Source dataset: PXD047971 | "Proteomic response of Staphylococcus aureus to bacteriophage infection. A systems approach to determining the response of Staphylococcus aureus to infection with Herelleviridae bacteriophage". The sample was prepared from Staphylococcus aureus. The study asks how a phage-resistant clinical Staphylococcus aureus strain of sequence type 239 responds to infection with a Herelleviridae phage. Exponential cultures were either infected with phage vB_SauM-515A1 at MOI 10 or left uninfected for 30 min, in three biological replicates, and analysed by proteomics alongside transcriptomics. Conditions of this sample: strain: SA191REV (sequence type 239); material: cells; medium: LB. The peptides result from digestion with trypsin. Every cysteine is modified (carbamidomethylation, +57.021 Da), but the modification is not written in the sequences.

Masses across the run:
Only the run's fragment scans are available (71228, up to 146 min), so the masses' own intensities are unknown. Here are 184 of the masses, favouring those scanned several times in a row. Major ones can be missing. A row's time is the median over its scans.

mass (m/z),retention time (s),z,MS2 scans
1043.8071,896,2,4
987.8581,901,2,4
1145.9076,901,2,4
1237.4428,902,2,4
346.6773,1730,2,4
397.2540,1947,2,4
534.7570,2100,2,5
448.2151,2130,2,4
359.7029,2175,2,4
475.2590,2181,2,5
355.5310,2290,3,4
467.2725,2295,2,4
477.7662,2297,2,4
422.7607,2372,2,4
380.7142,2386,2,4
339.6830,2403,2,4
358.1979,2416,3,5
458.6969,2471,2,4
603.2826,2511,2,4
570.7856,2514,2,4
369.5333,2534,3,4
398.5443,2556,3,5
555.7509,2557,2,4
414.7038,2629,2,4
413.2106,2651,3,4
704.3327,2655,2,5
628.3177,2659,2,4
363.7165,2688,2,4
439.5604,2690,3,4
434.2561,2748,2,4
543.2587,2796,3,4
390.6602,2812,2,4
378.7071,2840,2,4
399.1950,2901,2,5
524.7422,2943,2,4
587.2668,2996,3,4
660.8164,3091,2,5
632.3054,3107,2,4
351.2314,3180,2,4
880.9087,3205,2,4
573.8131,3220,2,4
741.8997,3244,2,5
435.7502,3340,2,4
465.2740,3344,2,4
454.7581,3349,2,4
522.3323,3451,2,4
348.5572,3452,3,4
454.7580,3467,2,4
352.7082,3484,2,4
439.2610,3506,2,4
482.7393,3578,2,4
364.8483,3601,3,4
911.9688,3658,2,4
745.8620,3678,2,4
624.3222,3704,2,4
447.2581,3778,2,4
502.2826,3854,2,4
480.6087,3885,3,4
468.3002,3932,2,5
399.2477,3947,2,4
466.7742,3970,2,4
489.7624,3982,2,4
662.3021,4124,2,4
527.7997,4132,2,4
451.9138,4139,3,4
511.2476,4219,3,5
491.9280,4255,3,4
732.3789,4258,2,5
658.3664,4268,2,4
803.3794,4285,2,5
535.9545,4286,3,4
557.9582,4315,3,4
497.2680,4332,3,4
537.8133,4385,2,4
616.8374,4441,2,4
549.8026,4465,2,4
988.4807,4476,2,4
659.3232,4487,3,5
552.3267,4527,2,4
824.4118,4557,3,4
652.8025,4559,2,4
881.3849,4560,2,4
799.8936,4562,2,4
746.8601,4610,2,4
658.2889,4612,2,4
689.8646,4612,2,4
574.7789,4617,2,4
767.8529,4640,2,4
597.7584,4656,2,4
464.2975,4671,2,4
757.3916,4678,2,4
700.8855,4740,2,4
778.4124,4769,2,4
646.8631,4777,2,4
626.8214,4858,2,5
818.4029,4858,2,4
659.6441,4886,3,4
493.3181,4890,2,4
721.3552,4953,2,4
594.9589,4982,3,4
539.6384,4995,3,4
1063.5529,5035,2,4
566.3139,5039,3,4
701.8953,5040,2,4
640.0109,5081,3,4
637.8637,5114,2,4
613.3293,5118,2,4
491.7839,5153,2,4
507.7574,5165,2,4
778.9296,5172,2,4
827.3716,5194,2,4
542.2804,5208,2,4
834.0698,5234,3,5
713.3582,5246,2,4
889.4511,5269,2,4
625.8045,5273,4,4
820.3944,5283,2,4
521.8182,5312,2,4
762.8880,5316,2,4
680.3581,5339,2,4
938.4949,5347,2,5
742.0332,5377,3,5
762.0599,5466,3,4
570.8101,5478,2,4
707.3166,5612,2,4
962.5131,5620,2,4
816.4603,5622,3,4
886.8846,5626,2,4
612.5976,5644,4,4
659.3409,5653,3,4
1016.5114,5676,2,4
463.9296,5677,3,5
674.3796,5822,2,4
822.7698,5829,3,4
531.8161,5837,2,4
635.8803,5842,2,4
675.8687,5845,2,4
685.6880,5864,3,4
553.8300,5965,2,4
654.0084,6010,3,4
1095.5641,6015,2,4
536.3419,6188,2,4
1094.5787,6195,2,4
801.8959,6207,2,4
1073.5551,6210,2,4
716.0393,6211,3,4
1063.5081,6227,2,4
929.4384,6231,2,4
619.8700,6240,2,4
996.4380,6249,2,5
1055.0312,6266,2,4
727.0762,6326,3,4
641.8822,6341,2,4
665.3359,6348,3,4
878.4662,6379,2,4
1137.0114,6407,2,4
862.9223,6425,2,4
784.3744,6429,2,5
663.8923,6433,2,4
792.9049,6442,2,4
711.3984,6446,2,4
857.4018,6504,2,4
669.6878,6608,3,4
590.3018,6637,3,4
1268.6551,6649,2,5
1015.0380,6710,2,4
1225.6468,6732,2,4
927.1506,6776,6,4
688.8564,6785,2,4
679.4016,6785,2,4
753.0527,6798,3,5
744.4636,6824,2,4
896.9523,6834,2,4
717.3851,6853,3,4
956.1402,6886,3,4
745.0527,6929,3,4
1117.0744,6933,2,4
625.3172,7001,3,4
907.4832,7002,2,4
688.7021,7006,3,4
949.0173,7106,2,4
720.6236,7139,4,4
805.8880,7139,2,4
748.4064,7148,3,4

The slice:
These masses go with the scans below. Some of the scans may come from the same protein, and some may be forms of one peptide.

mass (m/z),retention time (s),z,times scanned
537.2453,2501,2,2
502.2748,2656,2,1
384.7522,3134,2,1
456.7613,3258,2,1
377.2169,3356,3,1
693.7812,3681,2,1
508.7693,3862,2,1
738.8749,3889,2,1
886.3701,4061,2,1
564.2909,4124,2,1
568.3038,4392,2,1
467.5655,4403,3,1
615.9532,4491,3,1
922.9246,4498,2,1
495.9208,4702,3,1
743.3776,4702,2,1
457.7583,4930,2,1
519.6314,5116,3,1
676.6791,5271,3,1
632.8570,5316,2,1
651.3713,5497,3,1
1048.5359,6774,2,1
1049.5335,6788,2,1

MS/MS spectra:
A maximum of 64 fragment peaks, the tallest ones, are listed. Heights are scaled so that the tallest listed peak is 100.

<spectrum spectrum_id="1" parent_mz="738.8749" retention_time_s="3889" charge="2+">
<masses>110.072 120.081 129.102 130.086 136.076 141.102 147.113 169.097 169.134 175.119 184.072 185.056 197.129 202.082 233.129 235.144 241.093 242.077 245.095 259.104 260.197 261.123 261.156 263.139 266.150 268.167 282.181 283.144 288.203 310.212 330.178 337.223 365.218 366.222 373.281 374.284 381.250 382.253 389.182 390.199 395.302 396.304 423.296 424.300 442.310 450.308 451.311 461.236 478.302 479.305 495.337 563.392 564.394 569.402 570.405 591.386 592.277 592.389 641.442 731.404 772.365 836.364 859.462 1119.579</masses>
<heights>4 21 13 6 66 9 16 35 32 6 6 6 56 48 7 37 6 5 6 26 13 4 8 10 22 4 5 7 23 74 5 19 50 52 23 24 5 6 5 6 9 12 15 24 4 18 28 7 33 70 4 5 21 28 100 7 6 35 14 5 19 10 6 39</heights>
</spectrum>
Best hit: NSGVPYQTVQDLR
How sure: very high, 99%
Annotation:
* 136.076 = immonium Y
* 175.119 = y1+
* 184.072 = b2-H2O+
* 185.056 = b2-NH3+
* 202.082 = b2+
* 241.093 = b3-H2O+
* 242.077 = b3-NH3+
* 259.104 = b3+
* 288.203 = y2+
* 731.404 = y6+
* 859.462 = y7+
* 1119.579 = y9+

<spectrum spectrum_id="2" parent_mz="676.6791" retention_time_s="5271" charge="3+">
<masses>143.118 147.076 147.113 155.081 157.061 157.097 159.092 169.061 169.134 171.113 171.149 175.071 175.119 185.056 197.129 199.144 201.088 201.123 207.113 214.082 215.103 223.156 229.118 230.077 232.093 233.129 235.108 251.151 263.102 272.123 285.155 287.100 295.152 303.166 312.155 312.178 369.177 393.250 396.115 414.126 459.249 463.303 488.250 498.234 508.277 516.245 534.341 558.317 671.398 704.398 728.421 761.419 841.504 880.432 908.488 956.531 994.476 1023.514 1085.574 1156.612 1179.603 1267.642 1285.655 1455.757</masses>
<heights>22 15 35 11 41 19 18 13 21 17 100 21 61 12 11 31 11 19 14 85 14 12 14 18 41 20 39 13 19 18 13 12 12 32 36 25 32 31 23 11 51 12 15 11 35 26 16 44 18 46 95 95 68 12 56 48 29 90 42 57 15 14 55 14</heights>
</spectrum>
Best hit: VVDNGSGIEAEDLGLVFHR at M+1
How sure: high, 95%
Annotation:
* 171.149 = a2+
* 175.119 = y1+
* 199.144 = b2+
* 287.100 = int. DNG
* 295.152 = y2-NH3+
* 312.178 = y2+
* 459.249 = y3+
* 558.317 = y4+
* 671.398 = y5+
* 728.421 = y6+
* 841.504 = y7+
* 956.531 = y8+
* 1085.574 = y9+
* 1156.612 = y10+
* 1267.642 = y11-H2O+
* 1285.655 = y11+
* 1455.757 = y13+

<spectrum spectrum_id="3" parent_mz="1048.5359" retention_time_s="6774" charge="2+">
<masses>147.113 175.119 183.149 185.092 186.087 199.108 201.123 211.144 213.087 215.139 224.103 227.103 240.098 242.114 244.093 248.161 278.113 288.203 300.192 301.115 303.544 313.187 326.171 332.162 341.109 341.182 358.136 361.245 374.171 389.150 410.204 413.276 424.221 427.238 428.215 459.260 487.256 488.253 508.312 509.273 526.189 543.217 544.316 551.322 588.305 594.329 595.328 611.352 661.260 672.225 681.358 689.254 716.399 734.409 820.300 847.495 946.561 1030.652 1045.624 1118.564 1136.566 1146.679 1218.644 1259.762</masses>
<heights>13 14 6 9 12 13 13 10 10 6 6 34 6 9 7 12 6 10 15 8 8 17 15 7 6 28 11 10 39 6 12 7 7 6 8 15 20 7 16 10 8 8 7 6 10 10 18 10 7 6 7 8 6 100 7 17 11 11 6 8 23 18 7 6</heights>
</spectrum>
Best hit: ANDQNYMITVVIPEFITK
How sure: very high, 99%
Annotation:
* 147.113 = y1+
* 186.087 = b2+
* 248.161 = y2+
* 300.192 = int. TVV
* 301.115 = b3+
* 358.136 = int. NDQ
* 361.245 = y3+
* 374.171 = int. PEF
* 413.276 = int. ITVV
* 487.256 = int. IPEF
* 508.312 = y4+
* 526.189 = b5-NH3+
* 543.217 = b5+
* 588.305 = int. PEFIT
* 689.254 = b6-NH3+
* 716.399 = y6-H2O+
* 734.409 = y6+
* 820.300 = b7-NH3+
* 847.495 = y7+
* 946.561 = y8+
* 1045.624 = y9+
* 1146.679 = y10+
* 1259.762 = y11+

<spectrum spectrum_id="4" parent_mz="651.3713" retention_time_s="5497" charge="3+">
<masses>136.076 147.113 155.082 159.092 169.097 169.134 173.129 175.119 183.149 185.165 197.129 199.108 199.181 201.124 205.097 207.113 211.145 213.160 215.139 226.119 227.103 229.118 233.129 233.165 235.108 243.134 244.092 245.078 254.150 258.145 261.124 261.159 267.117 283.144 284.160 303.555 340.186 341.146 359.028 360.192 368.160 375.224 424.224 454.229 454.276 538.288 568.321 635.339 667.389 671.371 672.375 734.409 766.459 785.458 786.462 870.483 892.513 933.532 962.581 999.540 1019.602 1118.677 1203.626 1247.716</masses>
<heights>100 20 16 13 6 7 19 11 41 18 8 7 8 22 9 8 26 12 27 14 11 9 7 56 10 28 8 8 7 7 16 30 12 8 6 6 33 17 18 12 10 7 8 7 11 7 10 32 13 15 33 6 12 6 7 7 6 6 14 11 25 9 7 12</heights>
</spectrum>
Best hit: FIYAPIEVGPVVVNHGLK
How sure: very high, 99%
Annotation:
* 136.076 = immonium Y
* 147.113 = y1+
* 233.165 = a2+
* 254.150 = int. VGP
* 261.159 = b2+
* 340.186 = int. PIE
* 424.224 = b3+
* 454.276 = y4+
* 568.321 = y5+
* 667.389 = y6+
* 766.459 = y7+
* 962.581 = y9+
* 1019.602 = y10+
* 1118.677 = y11+
* 1247.716 = y12+

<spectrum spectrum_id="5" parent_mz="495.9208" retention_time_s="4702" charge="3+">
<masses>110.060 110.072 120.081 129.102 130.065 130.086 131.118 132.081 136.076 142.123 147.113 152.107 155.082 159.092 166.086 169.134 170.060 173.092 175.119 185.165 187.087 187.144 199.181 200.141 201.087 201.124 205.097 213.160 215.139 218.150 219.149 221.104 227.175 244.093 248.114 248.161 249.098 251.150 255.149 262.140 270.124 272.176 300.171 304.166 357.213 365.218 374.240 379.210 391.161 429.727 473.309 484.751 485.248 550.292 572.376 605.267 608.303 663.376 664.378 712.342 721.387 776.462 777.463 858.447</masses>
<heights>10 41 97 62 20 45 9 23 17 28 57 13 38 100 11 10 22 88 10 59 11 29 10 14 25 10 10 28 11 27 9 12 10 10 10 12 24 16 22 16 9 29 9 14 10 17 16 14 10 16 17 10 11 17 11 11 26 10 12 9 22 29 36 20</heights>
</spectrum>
Best hit: AEWLQHLNEFAK
How sure: very high, 99%
Annotation:
* 110.072 = immonium H
* 120.081 = immonium F
* 129.102 = y1-H2O+
* 130.086 = y1-NH3+
* 147.113 = y1+
* 159.092 = immonium W
* 173.092 = a2+
* 200.141 = y2-H2O+
* 201.087 = b2+
* 201.124 = y2-NH3+
* 218.150 = y2+
* 244.093 = int. NE
* 251.150 = int. HL
* 272.176 = int. WL-CO
* 300.171 = int. WL
* 365.218 = y3+
* 379.210 = int. LQH
* 391.161 = int. NEF
* 429.727 = y7++
* 484.751 = y8-H2O++
* 485.248 = y8-NH3++
* 608.303 = y5+
* 721.387 = y6+
* 858.447 = y7+

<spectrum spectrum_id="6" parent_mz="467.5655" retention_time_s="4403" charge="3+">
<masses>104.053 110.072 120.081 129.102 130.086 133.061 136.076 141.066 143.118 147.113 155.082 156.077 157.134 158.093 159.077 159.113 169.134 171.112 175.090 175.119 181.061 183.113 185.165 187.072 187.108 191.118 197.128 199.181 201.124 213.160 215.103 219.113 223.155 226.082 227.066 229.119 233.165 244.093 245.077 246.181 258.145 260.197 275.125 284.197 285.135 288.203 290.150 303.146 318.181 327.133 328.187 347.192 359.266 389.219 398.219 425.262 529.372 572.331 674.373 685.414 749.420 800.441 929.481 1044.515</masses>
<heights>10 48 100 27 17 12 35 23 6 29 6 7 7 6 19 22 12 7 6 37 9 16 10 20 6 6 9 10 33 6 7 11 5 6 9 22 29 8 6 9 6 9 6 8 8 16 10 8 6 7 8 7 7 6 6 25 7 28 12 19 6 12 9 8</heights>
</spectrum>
Best hit: LDQDEDLFHIR
How sure: very high, 99%
Annotation:
* 110.072 = immonium H
* 120.081 = immonium F
* 158.093 = y1-NH3+
* 175.119 = y1+
* 201.124 = a2+
* 229.119 = b2+
* 288.203 = y2+
* 398.219 = int. LFH
* 425.262 = y3+
* 572.331 = y4+
* 685.414 = y5+
* 800.441 = y6+
* 929.481 = y7+
* 1044.515 = y8+

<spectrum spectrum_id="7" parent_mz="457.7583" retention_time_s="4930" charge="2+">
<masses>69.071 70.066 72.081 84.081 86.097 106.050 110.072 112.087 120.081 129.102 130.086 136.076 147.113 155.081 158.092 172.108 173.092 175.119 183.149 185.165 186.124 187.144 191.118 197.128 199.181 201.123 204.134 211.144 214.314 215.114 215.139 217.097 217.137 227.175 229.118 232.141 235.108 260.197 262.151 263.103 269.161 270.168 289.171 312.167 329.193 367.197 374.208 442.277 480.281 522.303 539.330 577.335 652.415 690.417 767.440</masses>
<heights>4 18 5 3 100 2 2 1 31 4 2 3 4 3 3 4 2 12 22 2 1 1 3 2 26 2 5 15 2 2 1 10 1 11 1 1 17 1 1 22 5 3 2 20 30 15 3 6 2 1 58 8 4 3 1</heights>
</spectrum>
Best hit: FDIPLPGR
How sure: very high, 99%
Annotation:
* 70.066 = immonium P
* 86.097 = immonium L/I
* 112.087 = immonium R-NH3
* 120.081 = immonium F
* 155.081 = int. PG
* 158.092 = y1-NH3+
* 175.119 = y1+
* 183.149 = int. IP-CO
* 201.123 = int. DI-CO
* 211.144 = int. IP
* 215.114 = y2-NH3+
* 229.118 = int. DI
* 232.141 = y2+
* 235.108 = a2+
* 263.103 = b2+
* 270.168 = y5++
* 312.167 = y3-NH3+
* 329.193 = y3+
* 442.277 = y4+
* 522.303 = y5-NH3+
* 539.330 = y5+
* 652.415 = y6+
* 767.440 = y7+

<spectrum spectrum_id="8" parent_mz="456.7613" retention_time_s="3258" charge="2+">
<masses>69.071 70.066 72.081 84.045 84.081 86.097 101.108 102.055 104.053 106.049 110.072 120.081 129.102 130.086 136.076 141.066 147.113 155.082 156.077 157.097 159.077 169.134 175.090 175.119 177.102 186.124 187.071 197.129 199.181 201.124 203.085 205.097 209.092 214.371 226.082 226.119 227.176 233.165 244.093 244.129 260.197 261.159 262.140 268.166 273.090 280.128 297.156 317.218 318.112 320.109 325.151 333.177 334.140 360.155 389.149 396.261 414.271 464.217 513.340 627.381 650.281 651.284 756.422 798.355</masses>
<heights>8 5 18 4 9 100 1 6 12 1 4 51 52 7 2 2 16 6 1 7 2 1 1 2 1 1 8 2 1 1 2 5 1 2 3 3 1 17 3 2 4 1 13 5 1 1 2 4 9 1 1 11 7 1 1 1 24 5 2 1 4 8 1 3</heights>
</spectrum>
Best hit: GVENVPGLK
How sure: very high, 99%
Annotation:
* 70.066 = immonium P
* 72.081 = immonium V
* 84.045 = immonium E-H2O
* 84.081 = immonium K-NH3
* 86.097 = immonium L/I
* 101.108 = immonium K
* 102.055 = immonium E
* 129.102 = a2+
* 130.086 = y1-NH3+
* 147.113 = y1+
* 155.082 = int. PG
* 157.097 = b2+
* 169.134 = int. VP-CO
* 197.129 = int. VP
* 226.082 = int. EN-H2O
* 244.093 = int. EN
* 260.197 = y2+
* 268.166 = int. PGL
* 317.218 = y3+
* 396.261 = y4-H2O+
* 414.271 = y4+
* 513.340 = y5+
* 627.381 = y6+
* 756.422 = y7+

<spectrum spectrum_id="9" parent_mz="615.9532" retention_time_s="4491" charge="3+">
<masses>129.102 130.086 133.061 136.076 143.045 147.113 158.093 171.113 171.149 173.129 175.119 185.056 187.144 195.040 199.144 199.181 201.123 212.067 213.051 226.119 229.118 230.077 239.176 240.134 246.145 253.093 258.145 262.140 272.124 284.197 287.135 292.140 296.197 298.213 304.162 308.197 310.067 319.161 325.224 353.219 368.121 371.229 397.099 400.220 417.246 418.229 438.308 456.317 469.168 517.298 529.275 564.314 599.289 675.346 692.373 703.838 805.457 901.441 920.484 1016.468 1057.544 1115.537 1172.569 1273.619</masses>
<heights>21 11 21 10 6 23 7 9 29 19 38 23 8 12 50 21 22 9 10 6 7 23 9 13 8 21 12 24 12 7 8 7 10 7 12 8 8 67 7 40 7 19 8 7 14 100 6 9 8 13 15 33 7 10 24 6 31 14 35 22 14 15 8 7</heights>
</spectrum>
Best hit: DNDNLTDHDLQFIER at M+1
How sure: very high, 99%
Annotation:
* 158.093 = y1-NH3+
* 175.119 = y1+
* 212.067 = b2-H2O+
* 213.051 = b2-NH3+
* 230.077 = b2+
* 287.135 = y2-NH3+
* 304.162 = y2+
* 368.121 = int. DHD
* 400.220 = y3-NH3+
* 417.246 = y3+
* 469.168 = int. TDHD
* 529.275 = y8++
* 564.314 = y4+
* 675.346 = y5-NH3+
* 692.373 = y5+
* 805.457 = y6+
* 920.484 = y7+
* 1057.544 = y8+
* 1172.569 = y9+
* 1273.619 = y10+

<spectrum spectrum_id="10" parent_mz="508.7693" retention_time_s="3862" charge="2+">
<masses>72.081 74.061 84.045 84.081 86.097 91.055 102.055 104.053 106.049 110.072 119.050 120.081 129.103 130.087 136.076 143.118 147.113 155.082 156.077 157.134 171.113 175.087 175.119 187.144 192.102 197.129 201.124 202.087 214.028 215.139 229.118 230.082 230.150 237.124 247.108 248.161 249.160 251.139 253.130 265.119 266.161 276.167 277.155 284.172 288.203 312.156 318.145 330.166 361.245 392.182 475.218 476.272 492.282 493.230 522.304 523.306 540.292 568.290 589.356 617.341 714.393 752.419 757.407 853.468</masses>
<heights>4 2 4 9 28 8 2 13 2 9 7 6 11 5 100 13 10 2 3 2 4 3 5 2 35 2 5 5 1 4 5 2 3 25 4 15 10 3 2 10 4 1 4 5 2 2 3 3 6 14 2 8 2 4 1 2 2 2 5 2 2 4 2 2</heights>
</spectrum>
Best hit: YTYIDITK
How sure: very high, 99%
Annotation:
* 74.061 = immonium T
* 84.081 = immonium K-NH3
* 86.097 = immonium L/I
* 129.103 = y1-H2O+
* 130.087 = y1-NH3+
* 136.076 = immonium Y
* 147.113 = y1+
* 187.144 = int. IT-CO
* 197.129 = int. IT-H2O
* 201.124 = int. ID-CO
* 215.139 = int. IT
* 229.118 = int. ID
* 230.150 = y2-H2O+
* 237.124 = a2+
* 247.108 = b2-H2O+
* 248.161 = y2+
* 249.160 = int. YI-CO
* 265.119 = b2+
* 277.155 = int. YI
* 312.156 = int. DIT-H2O
* 330.166 = int. DIT
* 361.245 = y3+
* 392.182 = int. YID
* 476.272 = y4+
* 493.230 = int. TYID
* 589.356 = y5+
* 752.419 = y6+
* 853.468 = y7+

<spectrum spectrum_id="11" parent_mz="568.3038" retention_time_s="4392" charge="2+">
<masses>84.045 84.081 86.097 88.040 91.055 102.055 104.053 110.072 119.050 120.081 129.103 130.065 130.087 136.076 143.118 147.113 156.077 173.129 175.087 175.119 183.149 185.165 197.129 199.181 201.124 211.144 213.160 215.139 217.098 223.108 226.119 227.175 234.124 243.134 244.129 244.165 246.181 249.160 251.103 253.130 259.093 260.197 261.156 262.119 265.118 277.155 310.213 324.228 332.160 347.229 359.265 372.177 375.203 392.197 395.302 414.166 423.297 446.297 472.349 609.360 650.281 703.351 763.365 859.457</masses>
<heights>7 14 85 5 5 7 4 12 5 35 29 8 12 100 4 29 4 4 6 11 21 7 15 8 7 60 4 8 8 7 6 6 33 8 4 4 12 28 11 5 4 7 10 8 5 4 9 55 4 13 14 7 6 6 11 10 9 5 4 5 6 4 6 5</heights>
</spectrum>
Best hit: LYSYYVSLK
How sure: very high, 99%
Annotation:
* 84.081 = immonium K-NH3
* 86.097 = immonium L/I
* 129.103 = y1-H2O+
* 130.087 = y1-NH3+
* 136.076 = immonium Y
* 147.113 = y1+
* 215.139 = y4-NH3++
* 249.160 = a2+
* 260.197 = y2+
* 277.155 = b2+
* 347.229 = y3+
* 414.166 = int. YSY
* 446.297 = y4+
* 609.360 = y5+
* 859.457 = y7+

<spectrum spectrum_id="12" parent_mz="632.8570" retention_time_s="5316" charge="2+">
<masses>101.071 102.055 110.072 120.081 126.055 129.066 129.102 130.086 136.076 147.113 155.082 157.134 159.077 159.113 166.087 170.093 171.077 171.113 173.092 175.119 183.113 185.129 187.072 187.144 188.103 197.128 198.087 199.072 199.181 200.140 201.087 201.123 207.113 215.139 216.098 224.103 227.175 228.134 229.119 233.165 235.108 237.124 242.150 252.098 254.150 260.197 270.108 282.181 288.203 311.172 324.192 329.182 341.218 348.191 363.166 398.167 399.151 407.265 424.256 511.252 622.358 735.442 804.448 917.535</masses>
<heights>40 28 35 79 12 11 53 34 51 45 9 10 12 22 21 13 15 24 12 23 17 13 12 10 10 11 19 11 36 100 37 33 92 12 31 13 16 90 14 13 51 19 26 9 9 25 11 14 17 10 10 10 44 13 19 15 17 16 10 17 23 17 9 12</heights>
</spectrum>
Best hit: QSAEIISQFLK at M+1
How sure: high, 85%
Runners-up: SFLLQDSTILK (very low, 10%)
More than one peptide fits the precursor and some of the fragments.
Annotation, taking the likeliest candidate:
* 101.071 = a1+
* 102.055 = immonium E
* 120.081 = immonium F
* 129.102 = y1-H2O+
* 130.086 = y1-NH3+
* 147.113 = y1+
* 188.103 = a2+
* 198.087 = b2-H2O+
* 199.072 = b2-NH3+
* 216.098 = b2+
* 260.197 = y2+
* 270.108 = b3-NH3+
* 311.172 = int. ISQ-H2O
* 329.182 = int. ISQ
* 363.166 = int. SQF
* 398.167 = b4-H2O+
* 399.151 = b4-NH3+
* 407.265 = y3+
* 511.252 = b5-H2O+
* 622.358 = y5+
* 735.442 = y6+

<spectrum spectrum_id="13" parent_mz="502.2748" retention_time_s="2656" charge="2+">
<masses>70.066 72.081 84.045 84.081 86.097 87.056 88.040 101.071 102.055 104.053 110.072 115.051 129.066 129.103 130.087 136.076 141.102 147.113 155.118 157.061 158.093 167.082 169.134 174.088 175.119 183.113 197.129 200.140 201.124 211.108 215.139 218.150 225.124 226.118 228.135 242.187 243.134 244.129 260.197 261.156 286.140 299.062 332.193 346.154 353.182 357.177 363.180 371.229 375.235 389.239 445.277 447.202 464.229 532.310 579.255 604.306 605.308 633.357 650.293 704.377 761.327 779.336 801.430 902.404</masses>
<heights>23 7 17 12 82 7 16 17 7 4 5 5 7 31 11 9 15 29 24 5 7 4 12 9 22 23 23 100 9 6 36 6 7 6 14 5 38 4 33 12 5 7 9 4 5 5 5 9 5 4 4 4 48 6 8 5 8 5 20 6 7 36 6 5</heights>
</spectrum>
Best hit: ELQTSLANK
How sure: very high, 99%
Annotation:
* 84.045 = immonium E-H2O
* 84.081 = immonium K-NH3
* 86.097 = immonium L/I
* 87.056 = immonium N
* 101.071 = immonium Q
* 102.055 = a1+
* 129.103 = y1-H2O+
* 130.087 = y1-NH3+
* 147.113 = y1+
* 215.139 = a2+
* 225.124 = b2-H2O+
* 243.134 = b2+
* 244.129 = y2-NH3+
* 261.156 = y2+
* 332.193 = y3+
* 353.182 = b3-H2O+
* 445.277 = y4+
* 532.310 = y5+
* 633.357 = y6+

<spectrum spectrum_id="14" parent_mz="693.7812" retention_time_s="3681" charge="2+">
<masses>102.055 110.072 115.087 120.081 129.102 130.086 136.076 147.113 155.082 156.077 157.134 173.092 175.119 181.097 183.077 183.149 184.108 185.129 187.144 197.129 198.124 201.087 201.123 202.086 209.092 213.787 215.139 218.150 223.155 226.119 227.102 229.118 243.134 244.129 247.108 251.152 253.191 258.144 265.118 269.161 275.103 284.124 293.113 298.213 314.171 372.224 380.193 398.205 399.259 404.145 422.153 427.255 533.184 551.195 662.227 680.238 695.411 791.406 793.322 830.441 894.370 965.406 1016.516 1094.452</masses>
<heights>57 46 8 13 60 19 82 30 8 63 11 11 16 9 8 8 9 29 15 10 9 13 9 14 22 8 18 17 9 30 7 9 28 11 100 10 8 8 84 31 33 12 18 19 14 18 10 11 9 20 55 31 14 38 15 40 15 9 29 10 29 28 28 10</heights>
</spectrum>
Best hit: no peptide assigned

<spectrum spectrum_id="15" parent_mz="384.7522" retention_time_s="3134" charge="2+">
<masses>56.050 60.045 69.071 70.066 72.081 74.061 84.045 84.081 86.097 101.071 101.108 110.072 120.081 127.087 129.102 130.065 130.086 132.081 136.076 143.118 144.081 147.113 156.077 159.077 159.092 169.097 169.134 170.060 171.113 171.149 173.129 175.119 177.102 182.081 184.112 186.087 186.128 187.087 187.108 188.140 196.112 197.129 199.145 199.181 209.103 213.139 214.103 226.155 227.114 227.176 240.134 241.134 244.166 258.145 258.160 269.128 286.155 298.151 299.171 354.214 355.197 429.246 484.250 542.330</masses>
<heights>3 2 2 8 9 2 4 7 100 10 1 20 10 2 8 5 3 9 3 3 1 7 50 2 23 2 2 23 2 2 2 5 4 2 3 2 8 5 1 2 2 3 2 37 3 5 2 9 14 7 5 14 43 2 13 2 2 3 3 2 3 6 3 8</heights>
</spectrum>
Best hit: LIIGQPK
How sure: high, 95%
Annotation:
* 70.066 = immonium P
* 84.045 = immonium Q-NH3
* 84.081 = immonium K-NH3
* 86.097 = immonium L/I
* 101.071 = immonium Q
* 101.108 = immonium K
* 129.102 = y1-H2O+
* 130.086 = y1-NH3+
* 143.118 = int. IG-CO
* 147.113 = y1+
* 171.113 = int. IG
* 186.087 = int. GQ
* 199.181 = a2+
* 226.155 = y2-H2O+
* 227.176 = b2+
* 244.166 = y2+
* 299.171 = int. IGQ
* 354.214 = y3-H2O+
* 355.197 = y3-NH3+
* 429.246 = y4+
* 542.330 = y5+

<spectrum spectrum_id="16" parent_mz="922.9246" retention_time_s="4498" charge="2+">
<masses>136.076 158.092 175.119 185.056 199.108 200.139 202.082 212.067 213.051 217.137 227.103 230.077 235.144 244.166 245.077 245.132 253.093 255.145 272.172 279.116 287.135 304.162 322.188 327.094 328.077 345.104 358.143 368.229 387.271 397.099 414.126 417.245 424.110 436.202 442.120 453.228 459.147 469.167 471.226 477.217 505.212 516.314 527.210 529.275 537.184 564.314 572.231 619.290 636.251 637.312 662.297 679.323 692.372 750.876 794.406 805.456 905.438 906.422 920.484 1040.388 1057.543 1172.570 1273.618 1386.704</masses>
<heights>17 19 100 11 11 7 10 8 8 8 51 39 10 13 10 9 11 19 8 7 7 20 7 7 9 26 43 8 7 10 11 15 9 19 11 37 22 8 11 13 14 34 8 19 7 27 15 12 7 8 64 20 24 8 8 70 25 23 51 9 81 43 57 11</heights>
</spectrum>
Best hit: DNDNLTDHDLQFIER
How sure: very high, 99%
Annotation:
* 158.092 = y1-NH3+
* 175.119 = y1+
* 202.082 = a2+
* 212.067 = b2-H2O+
* 213.051 = b2-NH3+
* 230.077 = b2+
* 253.093 = int. DH
* 287.135 = y2-NH3+
* 304.162 = y2+
* 327.094 = b3-H2O+
* 328.077 = b3-NH3+
* 345.104 = b3+
* 417.245 = y3+
* 442.120 = b4-NH3+
* 459.147 = b4+
* 469.167 = int. TDHD
* 529.275 = y8++
* 564.314 = y4+
* 572.231 = b5+
* 637.312 = y10++
* 692.372 = y5+
* 750.876 = y12++
* 805.456 = y6+
* 920.484 = y7+
* 1040.388 = b9+
* 1057.543 = y8+
* 1172.570 = y9+
* 1273.618 = y10+
* 1386.704 = y11+

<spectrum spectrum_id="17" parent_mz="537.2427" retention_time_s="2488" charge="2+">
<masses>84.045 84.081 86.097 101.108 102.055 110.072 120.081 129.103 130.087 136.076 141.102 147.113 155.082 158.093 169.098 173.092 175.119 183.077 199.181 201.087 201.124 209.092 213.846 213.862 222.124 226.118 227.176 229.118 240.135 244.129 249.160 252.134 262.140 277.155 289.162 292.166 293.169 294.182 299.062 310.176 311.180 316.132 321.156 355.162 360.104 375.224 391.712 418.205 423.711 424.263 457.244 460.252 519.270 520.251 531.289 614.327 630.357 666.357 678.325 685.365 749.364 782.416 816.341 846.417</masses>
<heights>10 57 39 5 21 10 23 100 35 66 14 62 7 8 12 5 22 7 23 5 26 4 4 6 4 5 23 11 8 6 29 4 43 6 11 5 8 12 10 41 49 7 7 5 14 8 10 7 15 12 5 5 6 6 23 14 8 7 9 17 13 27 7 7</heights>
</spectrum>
Best hit: EKDEDYFK
How sure: very high, 98%
Annotation:
* 84.045 = immonium E-H2O
* 84.081 = immonium K-NH3
* 101.108 = immonium K
* 102.055 = a1+
* 120.081 = immonium F
* 129.103 = y1-H2O+
* 130.087 = y1-NH3+
* 136.076 = immonium Y
* 147.113 = y1+
* 240.135 = b2-H2O+
* 277.155 = y2-NH3+
* 294.182 = y2+
* 355.162 = b3-H2O+
* 360.104 = int. DED
* 457.244 = y3+
* 816.341 = y6+
Probably mixed in: VEPAM[+15.9949]IENR [z=2] - y1+ 175.119, b2+ 229.118, y2+ 289.162, y3+ 418.205, y4+ 531.289, y5+ 678.325, y6+ 749.364, y7+ 846.417

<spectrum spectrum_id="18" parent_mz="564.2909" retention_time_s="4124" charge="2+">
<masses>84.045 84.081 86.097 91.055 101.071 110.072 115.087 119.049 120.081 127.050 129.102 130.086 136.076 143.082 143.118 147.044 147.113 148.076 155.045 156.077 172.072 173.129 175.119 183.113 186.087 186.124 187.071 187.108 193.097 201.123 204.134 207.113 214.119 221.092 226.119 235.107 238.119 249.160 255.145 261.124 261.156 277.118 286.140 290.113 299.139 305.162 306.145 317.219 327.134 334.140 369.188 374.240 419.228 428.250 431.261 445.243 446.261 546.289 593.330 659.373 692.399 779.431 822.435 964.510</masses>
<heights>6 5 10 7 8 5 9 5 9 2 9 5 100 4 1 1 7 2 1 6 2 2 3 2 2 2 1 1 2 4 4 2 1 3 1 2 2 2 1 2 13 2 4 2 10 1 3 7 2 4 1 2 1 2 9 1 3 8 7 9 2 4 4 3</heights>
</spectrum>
Best hit: AAYYLDGLGGK
How sure: very high, 99%
Annotation:
* 84.081 = immonium K-NH3
* 86.097 = immonium L/I
* 115.087 = a2+
* 129.102 = y1-H2O+
* 130.086 = y1-NH3+
* 136.076 = immonium Y
* 143.082 = b2+
* 147.113 = y1+
* 186.124 = y2-H2O+
* 187.108 = y2-NH3+
* 204.134 = y2+
* 207.113 = int. AY-CO
* 235.107 = int. AY
* 261.156 = y3+
* 286.140 = int. LDG
* 299.139 = int. YY-CO
* 306.145 = b3+
* 327.134 = int. YY
* 374.240 = y4+
* 431.261 = y5+
* 546.289 = y6+
* 659.373 = y7+
* 822.435 = y8+

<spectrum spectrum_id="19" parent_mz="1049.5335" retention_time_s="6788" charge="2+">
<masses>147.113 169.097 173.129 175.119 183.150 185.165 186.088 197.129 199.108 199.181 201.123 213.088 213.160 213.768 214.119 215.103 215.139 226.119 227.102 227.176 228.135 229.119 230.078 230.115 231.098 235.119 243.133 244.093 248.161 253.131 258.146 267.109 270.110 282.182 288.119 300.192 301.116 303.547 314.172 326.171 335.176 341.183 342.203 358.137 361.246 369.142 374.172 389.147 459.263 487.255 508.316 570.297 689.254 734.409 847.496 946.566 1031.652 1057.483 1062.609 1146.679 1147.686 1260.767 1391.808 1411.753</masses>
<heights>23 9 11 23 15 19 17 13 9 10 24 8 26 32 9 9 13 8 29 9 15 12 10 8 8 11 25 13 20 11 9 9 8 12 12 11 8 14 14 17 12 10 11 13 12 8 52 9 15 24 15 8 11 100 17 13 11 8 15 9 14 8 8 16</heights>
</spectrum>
Best hit: ANDQN[+0.9840]YMITVVIPEFITK at M+1
How sure: moderate, 80%
Runners-up: ANDQ[+0.9840]NYMITVVIPEFITK at M+1 (very low, 5%)
Annotation, taking the likeliest candidate:
* 147.113 = y1+
* 186.088 = b2+
* 248.161 = y2+
* 282.182 = int. TVV-H2O
* 300.192 = int. TVV
* 301.116 = b3+
* 358.137 = int. NDQ
* 361.246 = y3+
* 374.172 = int. PEF
* 487.255 = int. IPEF
* 508.316 = y4+
* 689.254 = b6-H2O+
* 734.409 = y6+
* 847.496 = y7+
* 946.566 = y8+
* 1146.679 = y10+
* 1147.686 = y10+ 13C

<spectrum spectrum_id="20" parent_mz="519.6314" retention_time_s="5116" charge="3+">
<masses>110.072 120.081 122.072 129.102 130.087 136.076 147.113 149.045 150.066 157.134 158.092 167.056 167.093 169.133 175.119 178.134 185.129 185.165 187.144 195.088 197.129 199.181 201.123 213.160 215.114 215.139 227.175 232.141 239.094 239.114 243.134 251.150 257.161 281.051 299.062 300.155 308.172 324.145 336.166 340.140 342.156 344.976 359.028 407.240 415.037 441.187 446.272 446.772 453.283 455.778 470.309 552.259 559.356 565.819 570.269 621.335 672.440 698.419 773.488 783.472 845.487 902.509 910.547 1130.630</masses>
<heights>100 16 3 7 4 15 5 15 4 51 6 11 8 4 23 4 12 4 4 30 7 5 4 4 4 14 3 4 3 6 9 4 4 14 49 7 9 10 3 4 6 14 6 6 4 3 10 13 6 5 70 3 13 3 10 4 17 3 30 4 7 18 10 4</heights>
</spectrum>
Best hit: AILEGYHTLLTIGR
How sure: very high, 99%
Annotation:
* 110.072 = immonium H
* 136.076 = immonium Y
* 157.134 = a2+
* 158.092 = y1-NH3+
* 175.119 = y1+
* 185.129 = b2+
* 187.144 = int. TL-CO
* 197.129 = int. TL-H2O
* 199.181 = int. IL-CO
* 215.114 = y2-NH3+
* 215.139 = int. TL
* 227.175 = int. IL
* 232.141 = y2+
* 239.114 = int. HT
* 243.134 = int. LE
* 300.155 = int. LEG
* 446.272 = y4+
* 446.772 = y8-H2O++
* 455.778 = y8++
* 559.356 = y5+
* 565.819 = y10++
* 621.335 = y11-H2O++
* 672.440 = y6+
* 773.488 = y7+
* 910.547 = y8+
* 1130.630 = y10+

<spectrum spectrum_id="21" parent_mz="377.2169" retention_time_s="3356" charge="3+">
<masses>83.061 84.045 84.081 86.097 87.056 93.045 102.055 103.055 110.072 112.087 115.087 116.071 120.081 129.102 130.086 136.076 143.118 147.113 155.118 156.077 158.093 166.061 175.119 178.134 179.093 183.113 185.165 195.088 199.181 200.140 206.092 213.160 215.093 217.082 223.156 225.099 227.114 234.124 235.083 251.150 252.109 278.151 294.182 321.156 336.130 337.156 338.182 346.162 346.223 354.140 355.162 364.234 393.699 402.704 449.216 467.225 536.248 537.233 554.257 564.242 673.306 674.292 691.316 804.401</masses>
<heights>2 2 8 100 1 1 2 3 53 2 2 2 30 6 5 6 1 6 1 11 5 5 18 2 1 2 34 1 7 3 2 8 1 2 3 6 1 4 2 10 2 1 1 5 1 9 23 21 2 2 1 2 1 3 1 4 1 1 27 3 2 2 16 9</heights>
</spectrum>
Best hit: LVILHSEYR
How sure: very high, 99%
Annotation:
* 84.045 = immonium E-H2O
* 86.097 = immonium L/I
* 102.055 = immonium E
* 110.072 = immonium H
* 112.087 = immonium R-NH3
* 136.076 = immonium Y
* 158.093 = y1-NH3+
* 175.119 = y1+
* 185.165 = a2+
* 213.160 = b2+
* 217.082 = int. SE
* 223.156 = int. LH-CO
* 225.099 = int. HS
* 251.150 = int. LH
* 321.156 = y2-NH3+
* 336.130 = int. HSE-H2O
* 337.156 = y5-H2O++
* 338.182 = y2+
* 346.162 = y5++
* 354.140 = int. HSE
* 364.234 = int. ILH
* 393.699 = y6-H2O++
* 402.704 = y6++
* 449.216 = y3-H2O+
* 467.225 = y3+
* 536.248 = y4-H2O+
* 537.233 = y4-NH3+
* 554.257 = y4+
* 673.306 = y5-H2O+
* 674.292 = y5-NH3+
* 691.316 = y5+
* 804.401 = y6+

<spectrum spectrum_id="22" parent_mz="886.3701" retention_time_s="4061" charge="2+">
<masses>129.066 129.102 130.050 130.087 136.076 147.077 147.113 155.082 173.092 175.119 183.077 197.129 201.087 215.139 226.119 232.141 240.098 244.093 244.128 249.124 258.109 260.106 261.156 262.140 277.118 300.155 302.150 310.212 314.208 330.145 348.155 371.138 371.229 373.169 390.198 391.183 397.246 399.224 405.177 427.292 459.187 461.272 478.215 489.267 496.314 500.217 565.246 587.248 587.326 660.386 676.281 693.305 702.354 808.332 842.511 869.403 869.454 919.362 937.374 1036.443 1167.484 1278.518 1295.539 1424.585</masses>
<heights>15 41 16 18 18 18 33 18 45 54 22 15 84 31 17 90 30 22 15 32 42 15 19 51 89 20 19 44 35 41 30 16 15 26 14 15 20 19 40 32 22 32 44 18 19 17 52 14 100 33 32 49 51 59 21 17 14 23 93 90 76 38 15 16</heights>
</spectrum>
Best hit: EAFEQMVEDQSSEDK
How sure: very high, 99%
Annotation:
* 129.102 = y1-H2O+
* 130.087 = y1-NH3+
* 147.113 = y1+
* 173.092 = a2+
* 183.077 = b2-H2O+
* 201.087 = b2+
* 240.098 = int. EQ-H2O
* 244.093 = int. DQ
* 244.128 = y2-H2O+
* 249.124 = int. FE-CO
* 258.109 = int. EQ
* 260.106 = int. QM
* 262.140 = y2+
* 277.118 = int. FE
* 330.145 = b3-H2O+
* 348.155 = b3+
* 373.169 = y3-H2O+
* 391.183 = y3+
* 405.177 = int. FEQ
* 459.187 = b4-H2O+
* 478.215 = y4+
* 565.246 = y5+
* 587.248 = b5-H2O+
* 676.281 = y6-NH3+
* 693.305 = y6+
* 808.332 = y7+
* 919.362 = y8-H2O+
* 937.374 = y8+
* 1036.443 = y9+
* 1167.484 = y10+
* 1278.518 = y11-NH3+
* 1295.539 = y11+
* 1424.585 = y12+

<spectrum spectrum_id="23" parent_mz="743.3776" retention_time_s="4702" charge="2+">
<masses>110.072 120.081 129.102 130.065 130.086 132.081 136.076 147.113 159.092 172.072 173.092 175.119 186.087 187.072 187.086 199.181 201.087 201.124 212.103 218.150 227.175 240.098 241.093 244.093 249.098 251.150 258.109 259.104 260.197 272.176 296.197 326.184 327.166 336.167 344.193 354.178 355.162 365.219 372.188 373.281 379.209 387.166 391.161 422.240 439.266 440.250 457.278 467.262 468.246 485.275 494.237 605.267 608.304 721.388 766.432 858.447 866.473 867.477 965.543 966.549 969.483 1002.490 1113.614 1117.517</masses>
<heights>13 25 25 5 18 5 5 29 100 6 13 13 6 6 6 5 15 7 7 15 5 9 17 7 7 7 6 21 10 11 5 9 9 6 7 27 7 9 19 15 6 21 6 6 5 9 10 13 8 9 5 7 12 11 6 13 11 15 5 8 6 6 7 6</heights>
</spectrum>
Same neutral mass as scan 5, in a different charge state and at about the same time. The peaks in common include scan 5's b2+, y1+, y2+, y3+, y5+, y6+ and y7+.
Best hit: AEWLQHLNEFAK
How sure: very high, 99%
Annotation:
* 110.072 = immonium H
* 120.081 = immonium F
* 129.102 = y1-H2O+
* 130.086 = y1-NH3+
* 147.113 = y1+
* 159.092 = immonium W
* 173.092 = a2+
* 201.087 = b2+
* 201.124 = y2-NH3+
* 218.150 = y2+
* 244.093 = int. NE
* 251.150 = int. HL
* 365.219 = y3+
* 379.209 = int. LQH
* 387.166 = b3+
* 391.161 = int. NEF
* 494.237 = int. HLNE
* 608.304 = y5+
* 721.388 = y6+
* 858.447 = y7+
* 969.483 = y8-NH3+

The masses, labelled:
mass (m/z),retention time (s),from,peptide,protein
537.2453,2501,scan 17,EKDEDYFK,mutL
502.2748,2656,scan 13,ELQTSLANK,mutL
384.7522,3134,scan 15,LIIGQPK,APC family permease (A0A0D3QAA6)
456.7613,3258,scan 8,GVENVPGLK,PTS alpha-glucoside transporter subunit IIBC (A0AAP8CP30)
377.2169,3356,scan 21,LVILHSEYR,APC family permease (A0A0D3QAA6)
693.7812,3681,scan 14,not assigned,-
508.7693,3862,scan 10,YTYIDITK,Disulfide oxidoreductase (A0AAN2D5X0)
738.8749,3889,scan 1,NSGVPYQTVQDLR,XRE family transcriptional regulator (A0AB74E1P3)
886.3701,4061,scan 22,EAFEQMVEDQSSEDK,PTS alpha-glucoside transporter subunit IIBC (A0AAP8CP30)
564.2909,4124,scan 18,AAYYLDGLGGK,PTS alpha-glucoside transporter subunit IIBC (A0AAP8CP30)
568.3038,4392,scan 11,LYSYYVSLK,XRE family transcriptional regulator (A0AB74E1P3)
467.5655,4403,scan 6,LDQDEDLFHIR,mutL
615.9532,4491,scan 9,DNDNLTDHDLQFIER at M+1,Disulfide oxidoreductase (A0AAN2D5X0)
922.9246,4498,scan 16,DNDNLTDHDLQFIER,Disulfide oxidoreductase (A0AAN2D5X0)
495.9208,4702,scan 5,AEWLQHLNEFAK,PTS alpha-glucoside transporter subunit IIBC (A0AAP8CP30)
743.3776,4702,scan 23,AEWLQHLNEFAK,PTS alpha-glucoside transporter subunit IIBC (A0AAP8CP30)
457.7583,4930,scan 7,FDIPLPGR,PTS alpha-glucoside transporter subunit IIBC (A0AAP8CP30)
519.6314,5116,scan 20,AILEGYHTLLTIGR,mutL
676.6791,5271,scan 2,VVDNGSGIEAEDLGLVFHR at M+1,mutL
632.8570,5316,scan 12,QSAEIISQFLK at M+1,-
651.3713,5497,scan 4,FIYAPIEVGPVVVNHGLK,PTS alpha-glucoside transporter subunit IIBC (A0AAP8CP30)
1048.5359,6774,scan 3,ANDQNYMITVVIPEFITK,APC family permease (A0A0D3QAA6)
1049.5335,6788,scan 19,ANDQN[+0.9840]YMITVVIPEFITK at M+1 (uncertain),APC family permease (A0A0D3QAA6)

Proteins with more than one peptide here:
- Scans 1 and 11: 2 peptides of XRE family transcriptional regulator (EIG94_12110, A0AB74E1P3). These scans cover residues 35-47 and 64-72 of its 74 residues.
- Scans 2, 6, 13, 17 and 20: 5 peptides of DNA mismatch repair protein MutL (mutL, P65491). These scans cover residues 6-14, 57-75, 81-91, 266-279 and 421-428 of its 669 residues.
- Scans 3, 15, 19 and 21: 3 peptides of APC family permease (ACR79_08595, A0A0D3QAA6). These scans cover residues 8-14, 531-539 and 556-573 of its 609 residues.
- Scans 4, 5, 7, 8, 18, 22 and 23: 6 peptides of PTS alpha-glucoside transporter subunit IIBC (AS572_10370, A0AAP8CP30). These scans cover residues 118-126, 232-261, 407-414, 452-462 and 520-534 of its 534 residues.
- Scans 9, 10 and 16: 2 peptides of Disulfide oxidoreductase (SAMEA4552975_00976, A0AAN2D5X0). These scans cover residues 46-68 of its 107 residues.